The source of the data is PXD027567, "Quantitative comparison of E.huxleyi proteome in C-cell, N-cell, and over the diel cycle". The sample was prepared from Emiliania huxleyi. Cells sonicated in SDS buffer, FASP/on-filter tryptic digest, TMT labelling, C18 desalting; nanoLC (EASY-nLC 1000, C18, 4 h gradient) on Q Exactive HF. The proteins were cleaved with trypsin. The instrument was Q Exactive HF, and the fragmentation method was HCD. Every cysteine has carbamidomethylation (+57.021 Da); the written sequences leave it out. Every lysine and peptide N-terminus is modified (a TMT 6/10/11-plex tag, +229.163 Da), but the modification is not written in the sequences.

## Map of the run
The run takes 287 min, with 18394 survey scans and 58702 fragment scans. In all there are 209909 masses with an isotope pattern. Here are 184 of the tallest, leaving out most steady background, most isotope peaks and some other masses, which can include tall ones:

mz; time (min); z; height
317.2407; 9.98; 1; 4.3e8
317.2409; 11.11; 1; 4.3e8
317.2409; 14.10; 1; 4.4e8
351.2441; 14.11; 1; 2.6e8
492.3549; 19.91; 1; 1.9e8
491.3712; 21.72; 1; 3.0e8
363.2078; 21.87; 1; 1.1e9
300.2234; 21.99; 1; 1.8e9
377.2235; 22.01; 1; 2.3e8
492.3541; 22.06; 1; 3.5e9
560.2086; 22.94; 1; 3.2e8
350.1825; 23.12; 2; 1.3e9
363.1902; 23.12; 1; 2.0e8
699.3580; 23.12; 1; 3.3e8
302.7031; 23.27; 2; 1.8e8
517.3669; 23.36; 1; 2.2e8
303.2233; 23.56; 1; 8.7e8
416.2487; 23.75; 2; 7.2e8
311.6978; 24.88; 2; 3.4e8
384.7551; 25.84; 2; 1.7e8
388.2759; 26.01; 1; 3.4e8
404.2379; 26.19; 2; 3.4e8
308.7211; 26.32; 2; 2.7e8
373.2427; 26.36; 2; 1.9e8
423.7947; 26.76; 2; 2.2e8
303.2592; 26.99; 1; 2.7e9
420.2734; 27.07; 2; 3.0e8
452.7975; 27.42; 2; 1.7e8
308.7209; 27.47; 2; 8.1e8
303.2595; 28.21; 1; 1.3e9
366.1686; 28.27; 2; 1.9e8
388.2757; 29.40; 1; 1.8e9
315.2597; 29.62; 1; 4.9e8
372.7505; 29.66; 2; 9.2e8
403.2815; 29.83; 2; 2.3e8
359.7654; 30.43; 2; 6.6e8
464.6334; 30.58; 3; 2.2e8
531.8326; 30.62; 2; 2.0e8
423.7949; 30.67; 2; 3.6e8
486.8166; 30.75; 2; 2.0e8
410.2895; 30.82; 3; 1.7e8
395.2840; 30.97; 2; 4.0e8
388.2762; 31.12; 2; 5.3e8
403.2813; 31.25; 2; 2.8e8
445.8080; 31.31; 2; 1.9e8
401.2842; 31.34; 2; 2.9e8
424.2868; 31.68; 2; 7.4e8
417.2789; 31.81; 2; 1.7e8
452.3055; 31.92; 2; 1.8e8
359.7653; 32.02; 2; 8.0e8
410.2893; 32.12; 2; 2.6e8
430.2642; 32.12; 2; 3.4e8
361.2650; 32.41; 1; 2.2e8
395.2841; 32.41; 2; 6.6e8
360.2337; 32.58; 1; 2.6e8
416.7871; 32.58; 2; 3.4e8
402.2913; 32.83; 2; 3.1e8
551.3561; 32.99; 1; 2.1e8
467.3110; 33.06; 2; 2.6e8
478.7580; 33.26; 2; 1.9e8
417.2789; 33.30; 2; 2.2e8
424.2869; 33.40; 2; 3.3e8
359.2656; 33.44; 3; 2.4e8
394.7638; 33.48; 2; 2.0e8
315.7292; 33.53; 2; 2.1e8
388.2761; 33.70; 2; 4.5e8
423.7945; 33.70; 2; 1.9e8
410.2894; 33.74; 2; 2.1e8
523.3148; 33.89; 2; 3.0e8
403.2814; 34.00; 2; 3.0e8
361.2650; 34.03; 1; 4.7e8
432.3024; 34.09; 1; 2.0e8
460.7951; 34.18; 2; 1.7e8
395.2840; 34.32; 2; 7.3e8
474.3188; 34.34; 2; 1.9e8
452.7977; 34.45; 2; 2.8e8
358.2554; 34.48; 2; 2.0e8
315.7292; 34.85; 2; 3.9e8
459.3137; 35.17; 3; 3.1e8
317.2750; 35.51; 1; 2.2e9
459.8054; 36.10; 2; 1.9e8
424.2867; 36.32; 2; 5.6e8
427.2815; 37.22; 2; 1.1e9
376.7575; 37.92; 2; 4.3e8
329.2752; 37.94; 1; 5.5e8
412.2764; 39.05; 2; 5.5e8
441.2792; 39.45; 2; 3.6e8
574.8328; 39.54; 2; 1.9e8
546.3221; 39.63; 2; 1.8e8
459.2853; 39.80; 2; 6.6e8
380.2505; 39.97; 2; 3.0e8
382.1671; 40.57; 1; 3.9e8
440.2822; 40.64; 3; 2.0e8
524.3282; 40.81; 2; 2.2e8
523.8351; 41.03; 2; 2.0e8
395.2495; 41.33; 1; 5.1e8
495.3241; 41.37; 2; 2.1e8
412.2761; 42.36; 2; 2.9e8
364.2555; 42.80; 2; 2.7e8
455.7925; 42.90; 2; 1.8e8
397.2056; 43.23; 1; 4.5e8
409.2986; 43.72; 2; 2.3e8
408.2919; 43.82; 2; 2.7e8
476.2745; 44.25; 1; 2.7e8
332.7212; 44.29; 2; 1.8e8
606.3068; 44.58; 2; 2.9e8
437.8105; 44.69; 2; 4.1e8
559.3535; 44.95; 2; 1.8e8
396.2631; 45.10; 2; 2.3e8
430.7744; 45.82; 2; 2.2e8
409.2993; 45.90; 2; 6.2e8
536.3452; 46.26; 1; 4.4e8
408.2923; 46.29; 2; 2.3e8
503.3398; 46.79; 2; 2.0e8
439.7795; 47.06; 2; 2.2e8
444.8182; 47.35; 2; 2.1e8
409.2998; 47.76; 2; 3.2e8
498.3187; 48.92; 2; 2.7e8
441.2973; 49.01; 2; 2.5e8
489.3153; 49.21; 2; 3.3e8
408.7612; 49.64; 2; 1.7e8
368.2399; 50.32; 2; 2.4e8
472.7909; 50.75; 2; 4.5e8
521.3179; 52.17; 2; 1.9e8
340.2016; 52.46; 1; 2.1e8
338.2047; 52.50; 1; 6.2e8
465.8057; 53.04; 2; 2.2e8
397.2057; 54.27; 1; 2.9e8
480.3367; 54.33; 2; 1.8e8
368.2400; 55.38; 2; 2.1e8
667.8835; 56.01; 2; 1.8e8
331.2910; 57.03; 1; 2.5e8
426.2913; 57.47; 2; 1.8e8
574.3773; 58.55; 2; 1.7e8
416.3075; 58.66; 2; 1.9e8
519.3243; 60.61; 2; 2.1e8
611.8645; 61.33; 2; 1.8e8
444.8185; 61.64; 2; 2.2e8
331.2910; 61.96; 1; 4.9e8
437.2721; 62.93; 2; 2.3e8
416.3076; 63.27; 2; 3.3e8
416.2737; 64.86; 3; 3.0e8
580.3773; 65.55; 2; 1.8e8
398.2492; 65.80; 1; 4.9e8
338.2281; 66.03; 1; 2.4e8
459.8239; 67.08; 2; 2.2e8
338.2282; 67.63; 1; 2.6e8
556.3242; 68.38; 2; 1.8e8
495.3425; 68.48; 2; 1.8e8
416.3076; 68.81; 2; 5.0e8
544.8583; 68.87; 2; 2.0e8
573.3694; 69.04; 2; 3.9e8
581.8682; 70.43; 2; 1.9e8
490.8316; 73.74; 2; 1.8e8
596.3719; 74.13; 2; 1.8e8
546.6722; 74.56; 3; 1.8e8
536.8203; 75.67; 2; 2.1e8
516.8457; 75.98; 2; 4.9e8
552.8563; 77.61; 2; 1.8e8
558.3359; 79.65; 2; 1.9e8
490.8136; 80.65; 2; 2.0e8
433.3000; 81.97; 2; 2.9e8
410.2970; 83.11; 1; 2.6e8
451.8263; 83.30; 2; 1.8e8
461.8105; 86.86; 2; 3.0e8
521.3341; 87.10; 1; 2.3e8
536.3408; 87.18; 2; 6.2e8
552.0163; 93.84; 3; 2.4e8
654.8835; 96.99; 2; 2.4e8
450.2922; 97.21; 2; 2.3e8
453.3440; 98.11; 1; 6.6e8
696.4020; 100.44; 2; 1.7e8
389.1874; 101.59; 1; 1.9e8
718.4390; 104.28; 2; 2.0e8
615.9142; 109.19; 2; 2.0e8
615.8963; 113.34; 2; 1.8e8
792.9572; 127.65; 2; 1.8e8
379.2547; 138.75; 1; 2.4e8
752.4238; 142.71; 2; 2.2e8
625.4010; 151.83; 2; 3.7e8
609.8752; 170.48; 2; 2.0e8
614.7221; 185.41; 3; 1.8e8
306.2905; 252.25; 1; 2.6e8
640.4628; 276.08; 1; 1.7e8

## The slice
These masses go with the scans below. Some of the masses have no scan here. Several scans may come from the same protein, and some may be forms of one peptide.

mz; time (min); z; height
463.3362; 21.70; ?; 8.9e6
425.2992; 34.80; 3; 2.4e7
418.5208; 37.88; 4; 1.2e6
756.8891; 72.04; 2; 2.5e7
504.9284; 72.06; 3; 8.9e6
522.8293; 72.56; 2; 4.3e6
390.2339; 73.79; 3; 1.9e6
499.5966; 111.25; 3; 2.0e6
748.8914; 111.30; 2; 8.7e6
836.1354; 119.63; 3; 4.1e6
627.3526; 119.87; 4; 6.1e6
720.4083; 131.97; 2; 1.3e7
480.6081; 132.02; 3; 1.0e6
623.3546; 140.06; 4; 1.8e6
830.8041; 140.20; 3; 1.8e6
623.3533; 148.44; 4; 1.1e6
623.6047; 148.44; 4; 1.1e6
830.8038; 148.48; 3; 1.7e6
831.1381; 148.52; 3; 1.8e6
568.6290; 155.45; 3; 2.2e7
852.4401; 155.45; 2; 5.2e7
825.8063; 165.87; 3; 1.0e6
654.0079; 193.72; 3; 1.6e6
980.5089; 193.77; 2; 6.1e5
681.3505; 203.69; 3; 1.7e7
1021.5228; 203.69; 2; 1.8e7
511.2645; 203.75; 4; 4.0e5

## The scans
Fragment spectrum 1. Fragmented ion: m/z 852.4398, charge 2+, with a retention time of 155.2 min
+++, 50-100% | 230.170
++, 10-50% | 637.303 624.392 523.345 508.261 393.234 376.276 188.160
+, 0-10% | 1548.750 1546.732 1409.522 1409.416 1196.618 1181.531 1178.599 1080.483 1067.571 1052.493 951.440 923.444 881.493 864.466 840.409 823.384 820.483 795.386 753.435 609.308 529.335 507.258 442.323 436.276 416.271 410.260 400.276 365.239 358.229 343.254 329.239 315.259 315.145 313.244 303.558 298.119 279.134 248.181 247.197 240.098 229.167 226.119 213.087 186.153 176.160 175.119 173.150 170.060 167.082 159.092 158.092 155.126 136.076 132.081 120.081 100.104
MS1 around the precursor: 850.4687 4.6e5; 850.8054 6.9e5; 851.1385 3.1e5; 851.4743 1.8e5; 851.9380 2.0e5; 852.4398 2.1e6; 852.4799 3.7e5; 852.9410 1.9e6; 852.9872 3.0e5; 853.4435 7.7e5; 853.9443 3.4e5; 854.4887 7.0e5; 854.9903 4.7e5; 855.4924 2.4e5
Fragment assignments: whole tag at 230.170, b2 at 508.261, y1 at 376.276, b3 at 637.303, y3 at 624.392, b1 at 393.234, y2 at 523.345, a1 at 365.239, a3 at 609.308, b5 at 951.440, immonium Y at 136.076, b6 at 1080.483, y4 at 753.435, immonium W at 159.092, b4 at 823.384, a4 at 795.386, immonium F at 120.081, y6 at 1067.571, y7 at 1196.618, y5 at 881.493, a5 at 923.444, b7 at 1181.531, internal WQ at 315.145, y7-H2O at 1178.599, a6 at 1052.493, y5-NH3 at 864.466
Best candidate: YDEWQETFK
Confidence in the match: 99%
Protein: Transketolase (EMIHUDRAFT_437959, R1DMT8)

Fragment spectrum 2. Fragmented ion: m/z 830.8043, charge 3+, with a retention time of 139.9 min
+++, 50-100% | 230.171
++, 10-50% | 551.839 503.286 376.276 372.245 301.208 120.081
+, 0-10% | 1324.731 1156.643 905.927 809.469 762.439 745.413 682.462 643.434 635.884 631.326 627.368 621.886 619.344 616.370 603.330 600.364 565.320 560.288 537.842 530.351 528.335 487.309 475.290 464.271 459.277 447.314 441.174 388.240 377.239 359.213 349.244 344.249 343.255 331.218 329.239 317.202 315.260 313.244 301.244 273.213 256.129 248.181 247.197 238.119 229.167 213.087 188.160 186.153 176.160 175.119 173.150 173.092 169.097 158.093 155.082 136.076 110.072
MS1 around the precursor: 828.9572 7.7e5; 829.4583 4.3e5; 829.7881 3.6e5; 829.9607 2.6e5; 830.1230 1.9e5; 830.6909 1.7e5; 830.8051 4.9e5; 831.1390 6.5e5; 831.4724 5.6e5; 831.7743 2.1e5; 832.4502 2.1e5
Fragment assignments: whole tag at 230.171, y1 at 376.276, b2 at 372.245, b1 at 301.208, b3 at 503.286, b6^2+ at 551.839, y2 at 447.314, y3-CH4SO at 530.351, a1 at 273.213, b8^2+ at 635.884, b4 at 616.370, y4-CH4SO at 643.434, b5 at 745.413, precursor-CH4SO^3+ at 809.469, b8-NH3^2+ at 627.368, internal APS-H2O at 238.119, a2 at 344.249, a3 at 475.290, y11-CH4SO at 1324.731, y9-CH4SO at 1156.643, b7^2+ at 600.364, internal APS at 256.129
Best candidate: AAMLEKPAPSAEELM(+15.99)AK
Confidence in the match: 99%
Protein: Transketolase (EMIHUDRAFT_437959, R1DMT8)

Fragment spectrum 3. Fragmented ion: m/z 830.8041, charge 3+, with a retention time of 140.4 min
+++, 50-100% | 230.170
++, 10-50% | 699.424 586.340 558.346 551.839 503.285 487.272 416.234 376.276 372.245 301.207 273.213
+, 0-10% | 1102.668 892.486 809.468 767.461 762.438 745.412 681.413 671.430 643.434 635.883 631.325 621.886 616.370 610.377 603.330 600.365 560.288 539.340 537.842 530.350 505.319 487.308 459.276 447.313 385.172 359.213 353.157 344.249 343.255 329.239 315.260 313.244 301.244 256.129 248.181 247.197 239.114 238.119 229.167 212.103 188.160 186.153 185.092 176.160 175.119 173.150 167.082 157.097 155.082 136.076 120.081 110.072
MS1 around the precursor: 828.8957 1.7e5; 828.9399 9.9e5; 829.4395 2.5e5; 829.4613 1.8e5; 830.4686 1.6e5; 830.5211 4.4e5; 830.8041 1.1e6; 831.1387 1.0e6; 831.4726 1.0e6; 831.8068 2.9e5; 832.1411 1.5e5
The same precursor as scan 2. The peaks in common include that scan's b3, b4, b5, b6^2+, b7^2+, b8^2+, y1 and y2.
Fragment assignments: whole tag at 230.170, b1 at 301.207, y1 at 376.276, a1 at 273.213, b2 at 372.245, b6^2+ at 551.839, b3 at 503.285, y3-CH4SO at 530.350, y2 at 447.313, b4 at 616.370, b8^2+ at 635.883, b5 at 745.412, a2 at 344.249, precursor-CH4SO^3+ at 809.468, b7^2+ at 600.365, y4-CH4SO at 643.434, internal APS-H2O at 238.119, internal PSAE at 385.172, internal APS at 256.129, b13^2+ at 892.486, b6 at 1102.668
Best candidate: AAMLEKPAPSAEELM(+15.99)AK
Confidence in the match: 99%
Protein: Transketolase (EMIHUDRAFT_437959, R1DMT8)

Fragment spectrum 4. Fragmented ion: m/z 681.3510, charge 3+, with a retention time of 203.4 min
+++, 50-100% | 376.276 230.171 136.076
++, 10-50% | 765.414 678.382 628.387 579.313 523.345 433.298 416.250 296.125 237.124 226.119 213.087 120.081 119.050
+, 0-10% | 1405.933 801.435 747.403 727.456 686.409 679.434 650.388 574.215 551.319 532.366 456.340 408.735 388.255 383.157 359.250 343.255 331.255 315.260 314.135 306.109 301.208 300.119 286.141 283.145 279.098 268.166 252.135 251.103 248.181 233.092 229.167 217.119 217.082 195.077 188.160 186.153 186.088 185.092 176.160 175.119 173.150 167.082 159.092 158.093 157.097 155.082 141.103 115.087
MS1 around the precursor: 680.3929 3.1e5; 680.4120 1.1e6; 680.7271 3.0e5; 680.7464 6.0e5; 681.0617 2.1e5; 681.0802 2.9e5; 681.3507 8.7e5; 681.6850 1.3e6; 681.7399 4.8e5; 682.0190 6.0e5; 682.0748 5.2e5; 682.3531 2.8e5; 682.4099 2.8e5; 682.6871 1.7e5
Fragment assignments: immonium Y at 136.076, y1 at 376.276, whole tag at 230.171, y2 at 523.345, b2 at 579.313, b1 at 416.250, internal PD at 213.087, immonium F at 120.081, b3 at 678.382, b4 at 765.414, internal PDT-H2O at 296.125, internal YD-CO at 251.103, y3 at 686.409, internal PDT at 314.135, internal SP at 185.092, a2 at 551.319, internal DT at 217.082, internal YD at 279.098, a1 at 388.255, immonium W at 159.092, b4-H2O at 747.403, internal SPD at 300.119, internal SP-CO at 157.097, internal SP-H2O at 167.082, y1-NH3 at 359.250, a3 at 650.388, y4 at 801.435
Best candidate: WYVSPDTYDYFK
Confidence in the match: 99%
Protein: Transketolase (EMIHUDRAFT_437959, R1DMT8)

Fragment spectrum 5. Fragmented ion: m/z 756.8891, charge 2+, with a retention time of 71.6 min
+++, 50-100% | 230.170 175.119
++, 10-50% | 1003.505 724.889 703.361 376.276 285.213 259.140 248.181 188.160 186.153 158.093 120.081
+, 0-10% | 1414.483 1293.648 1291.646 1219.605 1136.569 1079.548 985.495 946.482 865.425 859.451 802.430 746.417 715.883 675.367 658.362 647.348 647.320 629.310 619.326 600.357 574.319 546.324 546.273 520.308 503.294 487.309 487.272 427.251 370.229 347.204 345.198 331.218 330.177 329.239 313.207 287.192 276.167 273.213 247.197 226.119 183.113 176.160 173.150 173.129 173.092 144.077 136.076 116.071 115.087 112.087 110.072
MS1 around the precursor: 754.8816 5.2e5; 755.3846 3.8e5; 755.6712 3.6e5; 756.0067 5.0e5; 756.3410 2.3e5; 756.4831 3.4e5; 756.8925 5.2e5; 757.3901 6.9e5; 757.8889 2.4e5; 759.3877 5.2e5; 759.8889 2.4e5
Fragment assignments: whole tag at 230.170, y1 at 175.119, precursor-CH4SO^2+ at 724.889, b5-CH4SO at 703.361, y1-NH3 at 158.093, immonium F at 120.081, y2-NH3 at 259.140, b9-CH4SO at 1003.505, b3-CH4SO at 427.251, b4-CH4SO at 574.319, y12 at 1136.569, y8 at 746.417, y7 at 647.348, y5 at 503.294, immonium R-NH3 at 112.087, b6-CH4SO at 802.430, y3-NH3 at 330.177, b2-CH4SO at 370.229, b8-CH4SO at 946.482, y2 at 276.167, y11 at 1079.548, b11-H2O at 1219.605, b7-CH4SO at 859.451, y3 at 347.204
Best candidate: M(+15.99)GGFEVGSGVATR
Confidence in the match: 99%
Protein: Transketolase (EMIHUDRAFT_437959, R1DMT8)

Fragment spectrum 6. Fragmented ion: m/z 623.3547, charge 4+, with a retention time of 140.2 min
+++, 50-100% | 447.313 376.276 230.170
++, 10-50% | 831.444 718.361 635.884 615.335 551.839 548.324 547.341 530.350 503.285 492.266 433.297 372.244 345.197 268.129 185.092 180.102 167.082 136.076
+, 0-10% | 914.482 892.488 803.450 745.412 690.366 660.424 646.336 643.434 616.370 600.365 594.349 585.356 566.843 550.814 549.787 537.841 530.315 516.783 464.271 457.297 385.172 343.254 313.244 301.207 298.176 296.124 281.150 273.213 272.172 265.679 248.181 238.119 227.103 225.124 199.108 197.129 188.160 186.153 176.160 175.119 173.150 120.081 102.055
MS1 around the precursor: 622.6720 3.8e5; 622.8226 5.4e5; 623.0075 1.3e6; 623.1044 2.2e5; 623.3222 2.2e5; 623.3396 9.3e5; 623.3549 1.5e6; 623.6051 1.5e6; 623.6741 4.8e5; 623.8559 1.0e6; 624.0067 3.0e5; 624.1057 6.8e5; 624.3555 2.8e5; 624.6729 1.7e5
The same neutral mass as scan 3, in a different charge state and at about the same time. Recurring here: that scan's b4, b5, b6^2+, b7^2+, b8^2+, b13^2+, y1 and y2.
Fragment assignments: whole tag at 230.170, y1 at 376.276, y2 at 447.313, b6^2+ at 551.839, y3-CH4SO at 530.350, b8^2+ at 635.884, b3 at 503.285, b2 at 372.244, a1 at 273.213, y3 at 594.349, b1 at 301.207, b5 at 745.412, immonium E at 102.055, b4 at 616.370, y10^2+ at 646.336, y4-CH4SO at 643.434, internal PSAE at 385.172, b13^2+ at 892.488, b7^2+ at 600.365
Best candidate: AAMLEKPAPSAEELM(+15.99)AK
Confidence in the match: 99%
Protein: Transketolase (EMIHUDRAFT_437959, R1DMT8)

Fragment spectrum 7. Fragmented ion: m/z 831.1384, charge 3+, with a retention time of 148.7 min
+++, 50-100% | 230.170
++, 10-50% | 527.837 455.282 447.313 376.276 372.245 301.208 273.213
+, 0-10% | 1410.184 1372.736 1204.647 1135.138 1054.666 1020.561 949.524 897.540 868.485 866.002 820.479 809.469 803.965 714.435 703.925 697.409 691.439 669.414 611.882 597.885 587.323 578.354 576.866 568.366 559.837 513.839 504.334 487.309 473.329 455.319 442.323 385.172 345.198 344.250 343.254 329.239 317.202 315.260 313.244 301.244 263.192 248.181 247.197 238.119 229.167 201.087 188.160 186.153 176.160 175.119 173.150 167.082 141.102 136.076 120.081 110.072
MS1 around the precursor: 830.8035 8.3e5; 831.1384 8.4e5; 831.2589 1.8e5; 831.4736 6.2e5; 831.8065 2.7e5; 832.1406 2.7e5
Fragment assignments: whole tag at 230.170, y1 at 376.276, b1 at 301.208, a1 at 273.213, y2 at 447.313, b2 at 372.245, b3-CH4SO at 455.282, y3 at 578.354, b5-CH4SO at 697.409, precursor-CH4SO^3+ at 809.469, b4-CH4SO at 568.366, y4 at 691.439, a2 at 344.250, y11 at 1372.736, b6-CH4SO at 1054.666, y6 at 949.524, y9 at 1204.647, y7 at 1020.561, internal PSAE at 385.172, b6^2+ at 559.837, y5 at 820.479
Best candidate: AAM(+15.99)LEKPAPSAEELMAK with an M+1 precursor
Confidence in the match: 99%
Protein: Transketolase (EMIHUDRAFT_437959, R1DMT8)

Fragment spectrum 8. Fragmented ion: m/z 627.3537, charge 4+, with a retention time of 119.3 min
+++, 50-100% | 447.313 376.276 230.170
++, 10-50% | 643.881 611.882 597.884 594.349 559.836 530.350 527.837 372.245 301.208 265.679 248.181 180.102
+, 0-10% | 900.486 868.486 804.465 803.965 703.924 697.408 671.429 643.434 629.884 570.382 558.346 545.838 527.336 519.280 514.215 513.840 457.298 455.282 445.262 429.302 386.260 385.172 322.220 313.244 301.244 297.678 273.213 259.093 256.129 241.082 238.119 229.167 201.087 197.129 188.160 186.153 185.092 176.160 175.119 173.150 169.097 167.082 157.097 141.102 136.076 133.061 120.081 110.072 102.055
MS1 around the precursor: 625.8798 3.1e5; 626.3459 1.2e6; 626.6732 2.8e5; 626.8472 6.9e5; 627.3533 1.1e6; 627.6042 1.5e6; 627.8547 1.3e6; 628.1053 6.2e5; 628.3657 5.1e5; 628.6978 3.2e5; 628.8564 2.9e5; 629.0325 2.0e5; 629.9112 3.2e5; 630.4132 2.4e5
Relative to scan 2, the neutral mass is about 15.99 Da heavier. The peaks in common include scan 2's b1, b2, y1 and y2. Moved by the same mass, divided by the ion's charge: scan 2's b3 to 519.280, b6^2+ to 559.836, b8^2+ to 643.881.
Fragment assignments: whole tag at 230.170, y2 at 447.313, y1 at 376.276, y3-CH4SO at 530.350, b6^2+ at 559.836, y3-CH4SO^2+ at 265.679, b8^2+ at 643.881, y3 at 594.349, b2 at 372.245, b1 at 301.208, internal APS-H2O at 238.119, immonium E at 102.055, a1 at 273.213, y4-CH4SO at 643.434, internal PSAE at 385.172, b3 at 519.280, b13^2+ at 900.486, b3-CH4SO at 455.282, b5-CH4SO at 697.408, internal APS at 256.129, y3^2+ at 297.678, internal PSAEE at 514.215, y2-H2O at 429.302
Best candidate: AAM(+15.99)LEKPAPSAEELM(+15.99)AK
Confidence in the match: 99%
Protein: Transketolase (EMIHUDRAFT_437959, R1DMT8)

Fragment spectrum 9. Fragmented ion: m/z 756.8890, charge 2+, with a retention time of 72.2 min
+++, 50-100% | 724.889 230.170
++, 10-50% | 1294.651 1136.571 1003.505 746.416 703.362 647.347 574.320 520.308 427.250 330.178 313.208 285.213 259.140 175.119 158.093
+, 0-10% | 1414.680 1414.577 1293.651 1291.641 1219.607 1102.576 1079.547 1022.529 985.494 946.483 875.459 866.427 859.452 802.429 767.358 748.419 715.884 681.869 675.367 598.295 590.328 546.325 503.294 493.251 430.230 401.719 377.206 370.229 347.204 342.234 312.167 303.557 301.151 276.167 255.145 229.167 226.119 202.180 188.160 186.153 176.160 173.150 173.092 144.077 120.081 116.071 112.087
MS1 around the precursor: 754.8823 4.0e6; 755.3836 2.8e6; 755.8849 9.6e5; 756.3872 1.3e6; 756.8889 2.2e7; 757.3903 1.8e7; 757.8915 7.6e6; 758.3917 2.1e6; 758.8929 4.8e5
The same precursor as scan 5. Recurring here: that scan's y1, y2, y3, y5, y7, y8, y11 and y12.
Fragment assignments: precursor-CH4SO^2+ at 724.889, whole tag at 230.170, y1 at 175.119, b5-CH4SO at 703.362, y8 at 746.416, b9-CH4SO at 1003.505, y12 at 1136.571, y2-NH3 at 259.140, y1-NH3 at 158.093, b4-CH4SO at 574.320, y7 at 647.347, y3-NH3 at 330.178, b3-CH4SO at 427.250, b10-CH4SO at 1102.576, immonium F at 120.081, y11 at 1079.547, y5 at 503.294, y3 at 347.204, b2-CH4SO at 370.229, b6-CH4SO at 802.429, b11-H2O at 1219.607, b7-CH4SO at 859.452, b5 at 767.358, y10 at 1022.529, b8-CH4SO at 946.483, immonium R-NH3 at 112.087, b1 at 377.206, y2 at 276.167, internal VGSG at 301.151, y9 at 875.459, y6 at 590.328, b6 at 866.427
Best candidate: M(+15.99)GGFEVGSGVATR
Confidence in the match: 99%
Protein: Transketolase (EMIHUDRAFT_437959, R1DMT8)

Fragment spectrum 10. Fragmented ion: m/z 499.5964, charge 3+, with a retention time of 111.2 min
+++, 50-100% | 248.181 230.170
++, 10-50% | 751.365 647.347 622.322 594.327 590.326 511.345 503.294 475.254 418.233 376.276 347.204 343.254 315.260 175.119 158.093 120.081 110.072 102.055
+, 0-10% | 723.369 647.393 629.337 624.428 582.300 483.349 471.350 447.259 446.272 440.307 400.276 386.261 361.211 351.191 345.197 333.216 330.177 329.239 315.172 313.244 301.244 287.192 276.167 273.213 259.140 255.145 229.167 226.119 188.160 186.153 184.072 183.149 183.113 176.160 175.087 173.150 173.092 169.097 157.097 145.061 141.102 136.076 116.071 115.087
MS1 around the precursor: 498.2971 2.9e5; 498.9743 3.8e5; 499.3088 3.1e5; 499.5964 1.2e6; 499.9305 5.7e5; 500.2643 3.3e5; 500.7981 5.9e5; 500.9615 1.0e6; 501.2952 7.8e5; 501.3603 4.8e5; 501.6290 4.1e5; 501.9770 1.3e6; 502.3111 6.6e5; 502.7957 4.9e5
Compared with scan 9, this peptide measures about 16.00 Da lighter. Shared peaks include scan 9's y1, y2, y3, y5, y6 and y7. Moved by the same mass: scan 9's b1 to 361.211, b5 to 751.365.
Fragment assignments: whole tag at 230.170, immonium F at 120.081, b3 at 475.254, y1 at 175.119, b4 at 622.322, b5 at 751.365, a4 at 594.327, y3 at 347.204, y7 at 647.347, immonium E at 102.055, y5 at 503.294, b2 at 418.233, y1-NH3 at 158.093, y6 at 590.326, a5 at 723.369, b1 at 361.211, y4 at 446.272, y2-NH3 at 259.140, y7-H2O at 629.337, y3-NH3 at 330.177, y2 at 276.167, a3 at 447.259, a1 at 333.216, y7-H2O^2+ at 315.172
Best candidate: MGGFEVGSGVATR
Confidence in the match: 99%
Protein: Transketolase (EMIHUDRAFT_437959, R1DMT8)

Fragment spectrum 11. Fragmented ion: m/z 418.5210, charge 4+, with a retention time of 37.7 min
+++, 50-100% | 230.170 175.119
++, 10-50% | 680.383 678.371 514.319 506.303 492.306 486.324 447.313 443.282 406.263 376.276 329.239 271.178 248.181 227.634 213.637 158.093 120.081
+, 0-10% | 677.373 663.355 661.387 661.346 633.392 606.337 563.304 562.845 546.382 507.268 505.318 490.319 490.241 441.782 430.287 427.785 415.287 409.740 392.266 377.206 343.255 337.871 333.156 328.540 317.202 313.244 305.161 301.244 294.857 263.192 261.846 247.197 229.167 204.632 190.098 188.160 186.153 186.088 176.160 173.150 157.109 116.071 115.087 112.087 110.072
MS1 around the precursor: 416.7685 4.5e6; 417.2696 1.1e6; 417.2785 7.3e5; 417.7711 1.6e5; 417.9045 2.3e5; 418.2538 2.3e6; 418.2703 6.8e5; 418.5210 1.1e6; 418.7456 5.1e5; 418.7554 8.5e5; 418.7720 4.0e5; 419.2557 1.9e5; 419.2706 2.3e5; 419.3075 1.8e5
Fragment assignments: whole tag at 230.170, y1 at 376.276, y2 at 447.313, b5^2+ at 506.303, b2^2+ at 227.634, b3^3+ at 271.178, b3^2+ at 406.263, b4^2+ at 441.782, immonium H at 110.072, b5^3+ at 337.871, y2-NH3 at 430.287, b4^3+ at 294.857, y3 at 546.382, b1 at 317.202, b6^2+ at 562.845
Best candidate: SHKAELVAK with an M+1 precursor
Confidence in the match: 99%
Protein: Transketolase (EMIHUDRAFT_437959, R1DMT8)

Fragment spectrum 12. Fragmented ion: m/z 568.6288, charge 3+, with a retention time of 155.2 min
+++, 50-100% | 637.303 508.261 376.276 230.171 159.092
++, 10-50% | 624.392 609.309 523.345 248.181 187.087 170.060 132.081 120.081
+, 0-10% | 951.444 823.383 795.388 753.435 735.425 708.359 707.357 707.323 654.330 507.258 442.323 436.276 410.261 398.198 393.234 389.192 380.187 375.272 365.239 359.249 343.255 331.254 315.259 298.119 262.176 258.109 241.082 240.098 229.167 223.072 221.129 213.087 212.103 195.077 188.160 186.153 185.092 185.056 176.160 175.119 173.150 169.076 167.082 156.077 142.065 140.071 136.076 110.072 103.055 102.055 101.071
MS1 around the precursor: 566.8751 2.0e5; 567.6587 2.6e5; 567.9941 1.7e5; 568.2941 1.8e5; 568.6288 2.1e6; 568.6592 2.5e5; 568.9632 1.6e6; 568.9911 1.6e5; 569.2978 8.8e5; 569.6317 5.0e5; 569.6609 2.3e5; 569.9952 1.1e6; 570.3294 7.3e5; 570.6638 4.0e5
The same neutral mass as scan 1, at another charge and at about the same time. The peaks in common include that scan's b2, b3, b4, b5, y1, y2, y3 and y4.
Fragment assignments: immonium W at 159.092, y1 at 376.276, b2 at 508.261, whole tag at 230.171, b3 at 637.303, y2 at 523.345, immonium F at 120.081, a3 at 609.309, y3 at 624.392, b1 at 393.234, immonium Q at 101.071, immonium E at 102.055, immonium Y at 136.076, y4 at 753.435, internal QE-H2O at 240.098, b4 at 823.383, a4 at 795.388, a1 at 365.239, y4-H2O at 735.425, internal QE at 258.109, y2^2+ at 262.176, y1-NH3 at 359.249, b5 at 951.444
Best candidate: YDEWQETFK
Confidence in the match: 99%
Protein: Transketolase (EMIHUDRAFT_437959, R1DMT8)

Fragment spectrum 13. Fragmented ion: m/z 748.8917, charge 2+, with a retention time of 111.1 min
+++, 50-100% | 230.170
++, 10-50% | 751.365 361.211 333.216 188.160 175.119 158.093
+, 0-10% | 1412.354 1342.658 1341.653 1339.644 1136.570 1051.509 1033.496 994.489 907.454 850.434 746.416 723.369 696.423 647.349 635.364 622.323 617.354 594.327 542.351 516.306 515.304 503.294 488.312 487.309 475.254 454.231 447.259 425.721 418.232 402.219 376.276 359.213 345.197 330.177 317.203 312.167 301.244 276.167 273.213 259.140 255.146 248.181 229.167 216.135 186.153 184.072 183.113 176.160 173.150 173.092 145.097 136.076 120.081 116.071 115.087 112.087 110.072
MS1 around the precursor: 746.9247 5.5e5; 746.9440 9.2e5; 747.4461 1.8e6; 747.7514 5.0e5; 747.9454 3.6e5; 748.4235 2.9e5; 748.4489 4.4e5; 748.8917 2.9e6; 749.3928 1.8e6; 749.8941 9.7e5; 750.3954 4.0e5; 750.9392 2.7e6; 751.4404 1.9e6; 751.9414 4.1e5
Same neutral mass as scan 10, in a different charge state and at about the same time. The peaks in common include scan 10's b2, b3, b4, b5, y1, y2, y5 and y7.
Fragment assignments: whole tag at 230.170, y1 at 175.119, b5 at 751.365, a1 at 333.216, b1 at 361.211, y1-NH3 at 158.093, a4 at 594.327, b2 at 418.232, b3 at 475.254, b9 at 1051.509, y8 at 746.416, immonium F at 120.081, b6 at 850.434, b4 at 622.323, y12 at 1136.570, a5 at 723.369, y3-NH3 at 330.177, y2-NH3 at 259.140, y7 at 647.349, b8 at 994.489, b9-H2O at 1033.496, b7 at 907.454, immonium R-NH3 at 112.087, y5 at 503.294, a3 at 447.259, y2 at 276.167
Best candidate: MGGFEVGSGVATR
Confidence in the match: 99%
Protein: Transketolase (EMIHUDRAFT_437959, R1DMT8)

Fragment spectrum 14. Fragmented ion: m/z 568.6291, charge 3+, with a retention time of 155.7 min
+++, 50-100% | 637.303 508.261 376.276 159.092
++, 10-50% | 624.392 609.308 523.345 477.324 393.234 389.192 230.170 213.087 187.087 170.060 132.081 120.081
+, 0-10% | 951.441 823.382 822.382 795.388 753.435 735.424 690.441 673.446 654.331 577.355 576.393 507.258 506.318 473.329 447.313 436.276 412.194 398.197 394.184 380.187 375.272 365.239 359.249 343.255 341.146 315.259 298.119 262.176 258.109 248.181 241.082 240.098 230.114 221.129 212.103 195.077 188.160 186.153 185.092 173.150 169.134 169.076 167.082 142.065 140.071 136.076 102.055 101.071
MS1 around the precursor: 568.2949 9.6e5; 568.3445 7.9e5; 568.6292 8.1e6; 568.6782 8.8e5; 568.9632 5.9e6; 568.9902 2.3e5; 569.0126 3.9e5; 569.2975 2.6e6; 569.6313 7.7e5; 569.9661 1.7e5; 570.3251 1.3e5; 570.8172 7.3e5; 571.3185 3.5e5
The same neutral mass as scan 1, in a different charge state. The peaks in common include scan 1's b2, b3, b4, b5, y1, y2, y3 and y4.
Fragment assignments: immonium W at 159.092, y1 at 376.276, b3 at 637.303, b2 at 508.261, whole tag at 230.170, y2 at 523.345, immonium F at 120.081, a3 at 609.308, y3 at 624.392, b1 at 393.234, immonium Q at 101.071, immonium E at 102.055, y2-NH3 at 506.318, b4 at 823.382, y4 at 753.435, internal QE at 258.109, y4-H2O at 735.424, a1 at 365.239, internal QE-H2O at 240.098, internal QE-CO at 230.114, a4 at 795.388, immonium Y at 136.076, b5 at 951.441, y1-NH3 at 359.249, y2^2+ at 262.176
Best candidate: YDEWQETFK
Confidence in the match: 99%
Protein: Transketolase (EMIHUDRAFT_437959, R1DMT8)

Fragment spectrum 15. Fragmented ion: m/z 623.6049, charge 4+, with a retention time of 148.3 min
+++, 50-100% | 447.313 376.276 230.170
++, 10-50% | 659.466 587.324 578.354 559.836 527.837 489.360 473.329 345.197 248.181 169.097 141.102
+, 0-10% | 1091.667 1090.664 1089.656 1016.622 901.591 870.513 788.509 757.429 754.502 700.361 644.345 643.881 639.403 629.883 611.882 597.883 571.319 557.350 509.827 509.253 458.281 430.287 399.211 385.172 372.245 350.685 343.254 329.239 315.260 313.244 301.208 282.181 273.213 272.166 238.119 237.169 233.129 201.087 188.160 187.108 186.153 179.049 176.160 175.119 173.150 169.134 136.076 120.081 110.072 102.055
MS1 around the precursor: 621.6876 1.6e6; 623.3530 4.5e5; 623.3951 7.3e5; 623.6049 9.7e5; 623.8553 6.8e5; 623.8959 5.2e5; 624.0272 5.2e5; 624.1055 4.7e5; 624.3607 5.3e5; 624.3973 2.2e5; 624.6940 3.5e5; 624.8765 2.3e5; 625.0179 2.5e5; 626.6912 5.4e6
Fragment assignments: whole tag at 230.170, y1 at 376.276, y2 at 447.313, y3 at 578.354, b6^2+ at 559.836, a1 at 273.213, y2-NH3 at 430.287, b8^2+ at 643.881, b1 at 301.208, immonium E at 102.055, b2 at 372.245, internal PSAE at 385.172
Best candidate: AAM(+15.99)LEKPAPSAEELMAK with an M+1 precursor
Confidence in the match: 85%
Protein: Transketolase (EMIHUDRAFT_437959, R1DMT8)

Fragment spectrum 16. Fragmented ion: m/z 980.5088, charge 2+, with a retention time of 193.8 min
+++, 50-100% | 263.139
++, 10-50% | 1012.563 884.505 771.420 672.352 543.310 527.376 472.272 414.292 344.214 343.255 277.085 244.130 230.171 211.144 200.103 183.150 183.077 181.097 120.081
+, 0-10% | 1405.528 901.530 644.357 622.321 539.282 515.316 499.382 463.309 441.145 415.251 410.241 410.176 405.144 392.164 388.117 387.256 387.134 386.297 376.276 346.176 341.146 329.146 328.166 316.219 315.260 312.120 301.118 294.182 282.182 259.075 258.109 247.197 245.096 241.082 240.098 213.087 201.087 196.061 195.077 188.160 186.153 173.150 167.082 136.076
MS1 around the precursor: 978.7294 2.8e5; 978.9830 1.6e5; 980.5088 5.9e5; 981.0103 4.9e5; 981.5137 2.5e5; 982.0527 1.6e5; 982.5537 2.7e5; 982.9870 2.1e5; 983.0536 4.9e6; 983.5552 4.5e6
Fragment assignments: y2 at 263.139, whole tag at 230.171, b5 at 672.352, b6 at 771.420, internal AGA at 200.103, b1 at 344.214, b7 at 884.505, b8 at 1012.563, immonium F at 120.081, b4 at 543.310, b3 at 472.272, internal AQE at 329.146, b2 at 415.251, y3-H2O at 392.164, y3-CH4SO at 346.176, internal PIA at 282.182, internal GAE at 258.109, a2 at 387.256, a1 at 316.219, internal GAE-H2O at 240.098, y3 at 410.176, internal QPIA at 410.241, a5 at 644.357, internal QEM(+15.99)-H2O at 387.134, a4 at 515.316, internal QEM(+15.99) at 405.144, internal PIAQE at 539.282
Best candidate: NAGAEVLQPIAQEM(+15.99)PF
Confidence in the match: 99%
Protein: Transketolase (EMIHUDRAFT_437959, R1DMT8)

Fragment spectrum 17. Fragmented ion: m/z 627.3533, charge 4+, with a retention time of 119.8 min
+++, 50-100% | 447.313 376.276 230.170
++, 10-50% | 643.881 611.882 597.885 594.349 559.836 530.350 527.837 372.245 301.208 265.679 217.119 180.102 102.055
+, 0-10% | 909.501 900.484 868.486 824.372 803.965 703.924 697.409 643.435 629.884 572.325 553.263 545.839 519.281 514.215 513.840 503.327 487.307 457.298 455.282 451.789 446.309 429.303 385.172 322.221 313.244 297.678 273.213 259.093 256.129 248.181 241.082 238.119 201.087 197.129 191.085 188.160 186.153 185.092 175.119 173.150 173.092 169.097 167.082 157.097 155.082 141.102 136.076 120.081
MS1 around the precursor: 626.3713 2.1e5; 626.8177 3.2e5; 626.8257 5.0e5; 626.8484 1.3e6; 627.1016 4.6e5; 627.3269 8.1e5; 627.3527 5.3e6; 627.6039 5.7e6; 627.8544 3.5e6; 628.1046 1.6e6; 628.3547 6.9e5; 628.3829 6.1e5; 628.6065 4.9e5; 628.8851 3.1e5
The same precursor as scan 8. The peaks in common include that scan's b3, b6^2+, b8^2+, b13^2+, y1, y2, y3 and y3^2+.
Fragment assignments: y2 at 447.313, whole tag at 230.170, y1 at 376.276, y3-CH4SO at 530.350, b6^2+ at 559.836, y3-CH4SO^2+ at 265.679, y3 at 594.349, b8^2+ at 643.881, b2 at 372.245, b1 at 301.208, immonium E at 102.055, internal PSAE at 385.172, internal APS-H2O at 238.119, y3^2+ at 297.678, a1 at 273.213, b3-CH4SO at 455.282, b5-CH4SO at 697.409, b3 at 519.281, y4-CH4SO at 643.435, b13^2+ at 900.484, internal PSAEE at 514.215, internal APS at 256.129, y2-H2O at 429.303, internal PAPSAE at 553.263
Best candidate: AAM(+15.99)LEKPAPSAEELM(+15.99)AK
Confidence in the match: 99%
Protein: Transketolase (EMIHUDRAFT_437959, R1DMT8)

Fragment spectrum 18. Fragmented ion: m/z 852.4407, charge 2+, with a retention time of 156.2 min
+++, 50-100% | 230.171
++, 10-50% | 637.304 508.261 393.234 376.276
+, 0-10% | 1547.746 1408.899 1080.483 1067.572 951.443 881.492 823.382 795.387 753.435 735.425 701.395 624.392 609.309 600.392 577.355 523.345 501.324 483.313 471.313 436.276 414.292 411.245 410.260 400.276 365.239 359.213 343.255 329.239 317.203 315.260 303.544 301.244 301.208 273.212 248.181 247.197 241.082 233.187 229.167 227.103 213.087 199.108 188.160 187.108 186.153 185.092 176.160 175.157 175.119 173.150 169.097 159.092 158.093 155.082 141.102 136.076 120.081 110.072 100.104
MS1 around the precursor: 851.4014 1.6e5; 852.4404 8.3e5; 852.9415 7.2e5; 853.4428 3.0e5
The same neutral mass as scan 14, at another charge and at about the same time. The peaks in common include that scan's b2, b3, b4, b5, y1, y2, y3 and y4.
Fragment assignments: whole tag at 230.171, b2 at 508.261, y1 at 376.276, b3 at 637.304, b1 at 393.234, y3 at 624.392, y2 at 523.345, a3 at 609.309, immonium Y at 136.076, a1 at 365.239, immonium W at 159.092, immonium F at 120.081, b5 at 951.443, b6 at 1080.483, a4 at 795.387, y4 at 753.435, y4-H2O at 735.425, y5 at 881.492, y6 at 1067.572, b4 at 823.382
Best candidate: YDEWQETFK
Confidence in the match: 99%
Protein: Transketolase (EMIHUDRAFT_437959, R1DMT8)

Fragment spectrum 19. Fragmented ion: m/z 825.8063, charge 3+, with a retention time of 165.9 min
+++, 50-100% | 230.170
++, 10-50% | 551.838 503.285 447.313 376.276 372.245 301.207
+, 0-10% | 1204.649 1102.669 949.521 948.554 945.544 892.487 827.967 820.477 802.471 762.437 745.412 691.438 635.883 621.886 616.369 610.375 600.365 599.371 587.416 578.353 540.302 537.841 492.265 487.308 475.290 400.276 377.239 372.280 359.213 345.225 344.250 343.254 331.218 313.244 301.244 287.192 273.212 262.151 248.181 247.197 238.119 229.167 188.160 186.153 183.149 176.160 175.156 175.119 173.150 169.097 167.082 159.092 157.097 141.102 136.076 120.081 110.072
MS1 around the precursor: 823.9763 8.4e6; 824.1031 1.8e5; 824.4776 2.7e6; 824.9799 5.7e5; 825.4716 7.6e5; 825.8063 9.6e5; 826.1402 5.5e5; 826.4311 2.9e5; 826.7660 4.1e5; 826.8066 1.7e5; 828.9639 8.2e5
Fragment assignments: whole tag at 230.170, y1 at 376.276, b1 at 301.207, b2 at 372.245, y2 at 447.313, b3 at 503.285, b6^2+ at 551.838, a1 at 273.212, y3 at 578.353, b4 at 616.369, b5 at 745.412, b8^2+ at 635.883, a2 at 344.250, y4 at 691.438, b13^2+ at 892.487, a3 at 475.290, internal EK at 487.308, y5 at 820.477, y9 at 1204.649, b7^2+ at 600.365, y6 at 949.521, b6 at 1102.669, internal PA-CO at 141.102, internal PA at 169.097, y5-H2O at 802.471, b12^2+ at 827.967
Best candidate: AAMLEKPAPSAEELMAK with an M+1 precursor
Confidence in the match: 99%
Protein: Transketolase (EMIHUDRAFT_437959, R1DMT8)

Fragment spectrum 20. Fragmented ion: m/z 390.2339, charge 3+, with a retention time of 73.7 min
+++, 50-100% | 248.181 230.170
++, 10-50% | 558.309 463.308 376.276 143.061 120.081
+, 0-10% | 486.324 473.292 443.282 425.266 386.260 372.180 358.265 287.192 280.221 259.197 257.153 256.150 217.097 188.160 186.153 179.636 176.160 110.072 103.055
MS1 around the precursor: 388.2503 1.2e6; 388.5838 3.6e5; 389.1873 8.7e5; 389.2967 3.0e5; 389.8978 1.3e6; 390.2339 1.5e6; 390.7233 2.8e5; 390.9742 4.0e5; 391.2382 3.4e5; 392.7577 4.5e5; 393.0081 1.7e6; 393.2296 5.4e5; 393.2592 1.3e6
Fragment assignments: whole tag at 230.170, immonium F at 120.081, y1 at 376.276, b4 at 558.309, y2 at 463.308, b1 at 287.192, b2 at 386.260, b3 at 443.282, a2 at 358.265, a1 at 259.197
Best candidate: GVGDFSK with an M+1 precursor
Confidence in the match: 99%
Protein: Transketolase (EMIHUDRAFT_437959, R1DMT8)

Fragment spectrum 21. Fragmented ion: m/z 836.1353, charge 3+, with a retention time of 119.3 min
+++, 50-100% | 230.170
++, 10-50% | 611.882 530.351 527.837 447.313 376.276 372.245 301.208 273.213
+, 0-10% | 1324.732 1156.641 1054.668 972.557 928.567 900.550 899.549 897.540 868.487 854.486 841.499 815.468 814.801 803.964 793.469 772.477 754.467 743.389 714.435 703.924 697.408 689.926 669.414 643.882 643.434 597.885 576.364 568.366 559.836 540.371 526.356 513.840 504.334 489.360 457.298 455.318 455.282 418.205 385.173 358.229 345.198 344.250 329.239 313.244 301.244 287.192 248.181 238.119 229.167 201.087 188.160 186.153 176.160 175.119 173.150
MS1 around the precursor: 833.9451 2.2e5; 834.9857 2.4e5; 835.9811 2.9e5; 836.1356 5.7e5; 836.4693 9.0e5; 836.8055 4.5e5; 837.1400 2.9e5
Same neutral mass as scan 17, in a different charge state. Recurring here: scan 17's b1, b2, b6^2+, b8^2+, y1 and y2.
Fragment assignments: whole tag at 230.170, y1 at 376.276, b1 at 301.208, b2 at 372.245, a1 at 273.213, y3-CH4SO at 530.351, y2 at 447.313, b3-CH4SO at 455.282, b5-CH4SO at 697.408, y4-CH4SO at 643.434, b5-H2O at 743.389, a2 at 344.250, b4-CH4SO at 568.366, y9-CH4SO at 1156.641, y5-CH4SO at 772.477, y11-CH4SO at 1324.732, b6^2+ at 559.836, b8^2+ at 643.882, b6-CH4SO at 1054.668, internal PSAE at 385.173, internal KPA at 526.356, y7-CH4SO at 972.557, precursor-CH4SO^3+ at 814.801
Best candidate: AAM(+15.99)LEKPAPSAEELM(+15.99)AK
Confidence in the match: 90%
Protein: Transketolase (EMIHUDRAFT_437959, R1DMT8)

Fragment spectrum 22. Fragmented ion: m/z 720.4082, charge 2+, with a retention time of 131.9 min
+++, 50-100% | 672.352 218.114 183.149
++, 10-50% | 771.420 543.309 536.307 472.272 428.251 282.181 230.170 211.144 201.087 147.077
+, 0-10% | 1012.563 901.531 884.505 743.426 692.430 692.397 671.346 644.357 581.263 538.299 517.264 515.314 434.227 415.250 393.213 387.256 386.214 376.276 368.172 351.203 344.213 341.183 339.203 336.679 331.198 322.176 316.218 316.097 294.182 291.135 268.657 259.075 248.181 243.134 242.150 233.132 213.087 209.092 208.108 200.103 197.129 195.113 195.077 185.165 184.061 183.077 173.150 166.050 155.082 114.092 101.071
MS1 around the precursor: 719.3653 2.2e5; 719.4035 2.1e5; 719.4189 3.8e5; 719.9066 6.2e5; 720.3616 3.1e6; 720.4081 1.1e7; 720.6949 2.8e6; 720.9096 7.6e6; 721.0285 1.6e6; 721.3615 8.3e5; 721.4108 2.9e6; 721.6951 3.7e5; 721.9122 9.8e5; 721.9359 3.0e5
Relative to scan 16, the neutral mass is about 520.20 Da lighter. Shared peaks include that scan's b1, b2, b3, b4, b5, b6, b7 and b8.
Fragment assignments: internal PI-CO at 183.149, b5 at 672.352, y2 at 218.114, internal PI at 211.144, y1 at 147.077, internal PIA at 282.181, b6 at 771.420, y2-NH3 at 201.087, y4 at 428.251, whole tag at 230.170, b4 at 543.309, b3 at 472.272, b8 at 1012.563, b7 at 884.505, b1 at 344.213, b2 at 415.250, a5 at 644.357, internal LQ at 242.150, a4 at 515.314, y2-H2O at 200.103, a6 at 743.426, a2 at 387.256, immonium Q at 101.071, internal LQP at 339.203, a1 at 316.218, y3 at 331.198
Best candidate: NAGAEVLQPIAQ
Confidence in the match: 99%
Protein: Transketolase (EMIHUDRAFT_437959, R1DMT8)

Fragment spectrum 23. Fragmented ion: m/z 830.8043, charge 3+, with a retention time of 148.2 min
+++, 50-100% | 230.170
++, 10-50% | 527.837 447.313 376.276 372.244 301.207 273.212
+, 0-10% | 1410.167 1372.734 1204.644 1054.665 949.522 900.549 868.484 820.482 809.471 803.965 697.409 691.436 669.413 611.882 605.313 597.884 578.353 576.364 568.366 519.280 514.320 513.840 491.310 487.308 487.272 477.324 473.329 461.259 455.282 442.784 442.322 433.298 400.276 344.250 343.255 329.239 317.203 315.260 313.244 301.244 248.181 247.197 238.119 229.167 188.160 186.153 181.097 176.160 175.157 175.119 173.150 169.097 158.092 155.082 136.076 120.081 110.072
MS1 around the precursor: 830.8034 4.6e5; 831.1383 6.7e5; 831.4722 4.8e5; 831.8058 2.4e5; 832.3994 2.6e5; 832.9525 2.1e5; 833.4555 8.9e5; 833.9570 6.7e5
The same precursor as scan 2, but 8 min later. A modification may sit on another residue here, which would move the fragments between the two sites. The peaks in common include scan 2's b1, b2, y1 and y2.
Fragment assignments: whole tag at 230.170, y1 at 376.276, b1 at 301.207, y2 at 447.313, b2 at 372.244, a1 at 273.212, y3 at 578.353, b3-CH4SO at 455.282, b5-CH4SO at 697.409, b4-CH4SO at 568.366, precursor-CH4SO^3+ at 809.471, y4 at 691.436, y11 at 1372.734, a2 at 344.250, y9 at 1204.644, y5 at 820.482, b3 at 519.280, b6-CH4SO at 1054.665, y6 at 949.522
Best candidate: AAM(+15.99)LEKPAPSAEELMAK
Confidence in the match: 99%
Protein: Transketolase (EMIHUDRAFT_437959, R1DMT8)

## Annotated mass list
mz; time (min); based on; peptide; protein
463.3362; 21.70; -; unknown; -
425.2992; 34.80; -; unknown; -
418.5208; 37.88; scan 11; SHKAELVAK with an M+1 precursor; Transketolase (R1DMT8)
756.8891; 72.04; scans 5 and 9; M(+15.99)GGFEVGSGVATR; Transketolase (R1DMT8)
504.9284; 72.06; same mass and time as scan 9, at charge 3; M(+15.99)GGFEVGSGVATR; Transketolase (R1DMT8)
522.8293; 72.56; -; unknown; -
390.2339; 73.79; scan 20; GVGDFSK with an M+1 precursor; Transketolase (R1DMT8)
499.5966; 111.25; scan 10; MGGFEVGSGVATR; Transketolase (R1DMT8)
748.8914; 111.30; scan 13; MGGFEVGSGVATR; Transketolase (R1DMT8)
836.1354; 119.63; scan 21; AAM(+15.99)LEKPAPSAEELM(+15.99)AK; Transketolase (R1DMT8)
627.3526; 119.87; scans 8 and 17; AAM(+15.99)LEKPAPSAEELM(+15.99)AK; Transketolase (R1DMT8)
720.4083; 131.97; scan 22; NAGAEVLQPIAQ; Transketolase (R1DMT8)
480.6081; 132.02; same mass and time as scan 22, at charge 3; NAGAEVLQPIAQ; Transketolase (R1DMT8)
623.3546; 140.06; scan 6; AAMLEKPAPSAEELM(+15.99)AK; Transketolase (R1DMT8)
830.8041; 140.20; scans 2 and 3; AAMLEKPAPSAEELM(+15.99)AK; Transketolase (R1DMT8)
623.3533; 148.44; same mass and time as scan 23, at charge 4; AAM(+15.99)LEKPAPSAEELMAK; Transketolase (R1DMT8)
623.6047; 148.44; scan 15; AAM(+15.99)LEKPAPSAEELMAK with an M+1 precursor; Transketolase (R1DMT8)
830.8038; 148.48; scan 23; AAM(+15.99)LEKPAPSAEELMAK; Transketolase (R1DMT8)
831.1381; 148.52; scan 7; AAM(+15.99)LEKPAPSAEELMAK with an M+1 precursor; Transketolase (R1DMT8)
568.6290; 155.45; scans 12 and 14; YDEWQETFK; Transketolase (R1DMT8)
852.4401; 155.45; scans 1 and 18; YDEWQETFK; Transketolase (R1DMT8)
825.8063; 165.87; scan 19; AAMLEKPAPSAEELMAK with an M+1 precursor; Transketolase (R1DMT8)
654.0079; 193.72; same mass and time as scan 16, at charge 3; NAGAEVLQPIAQEM(+15.99)PF; Transketolase (R1DMT8)
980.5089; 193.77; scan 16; NAGAEVLQPIAQEM(+15.99)PF; Transketolase (R1DMT8)
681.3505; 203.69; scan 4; WYVSPDTYDYFK; Transketolase (R1DMT8)
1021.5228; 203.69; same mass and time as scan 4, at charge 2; WYVSPDTYDYFK; Transketolase (R1DMT8)
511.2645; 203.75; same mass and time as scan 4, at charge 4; WYVSPDTYDYFK; Transketolase (R1DMT8)

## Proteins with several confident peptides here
- Scans 1, 2, 3, 4, 5, 6, 7, 8, 9, 10, 11, 12, 13, 14, 15, 16, 17, 18, 19, 20, 21, 22 and 23: 8 peptides of Transketolase (EMIHUDRAFT_437959, R1DMT8). These scans cover residues 326-355, 365-410 and 428-434 of its 694 residues.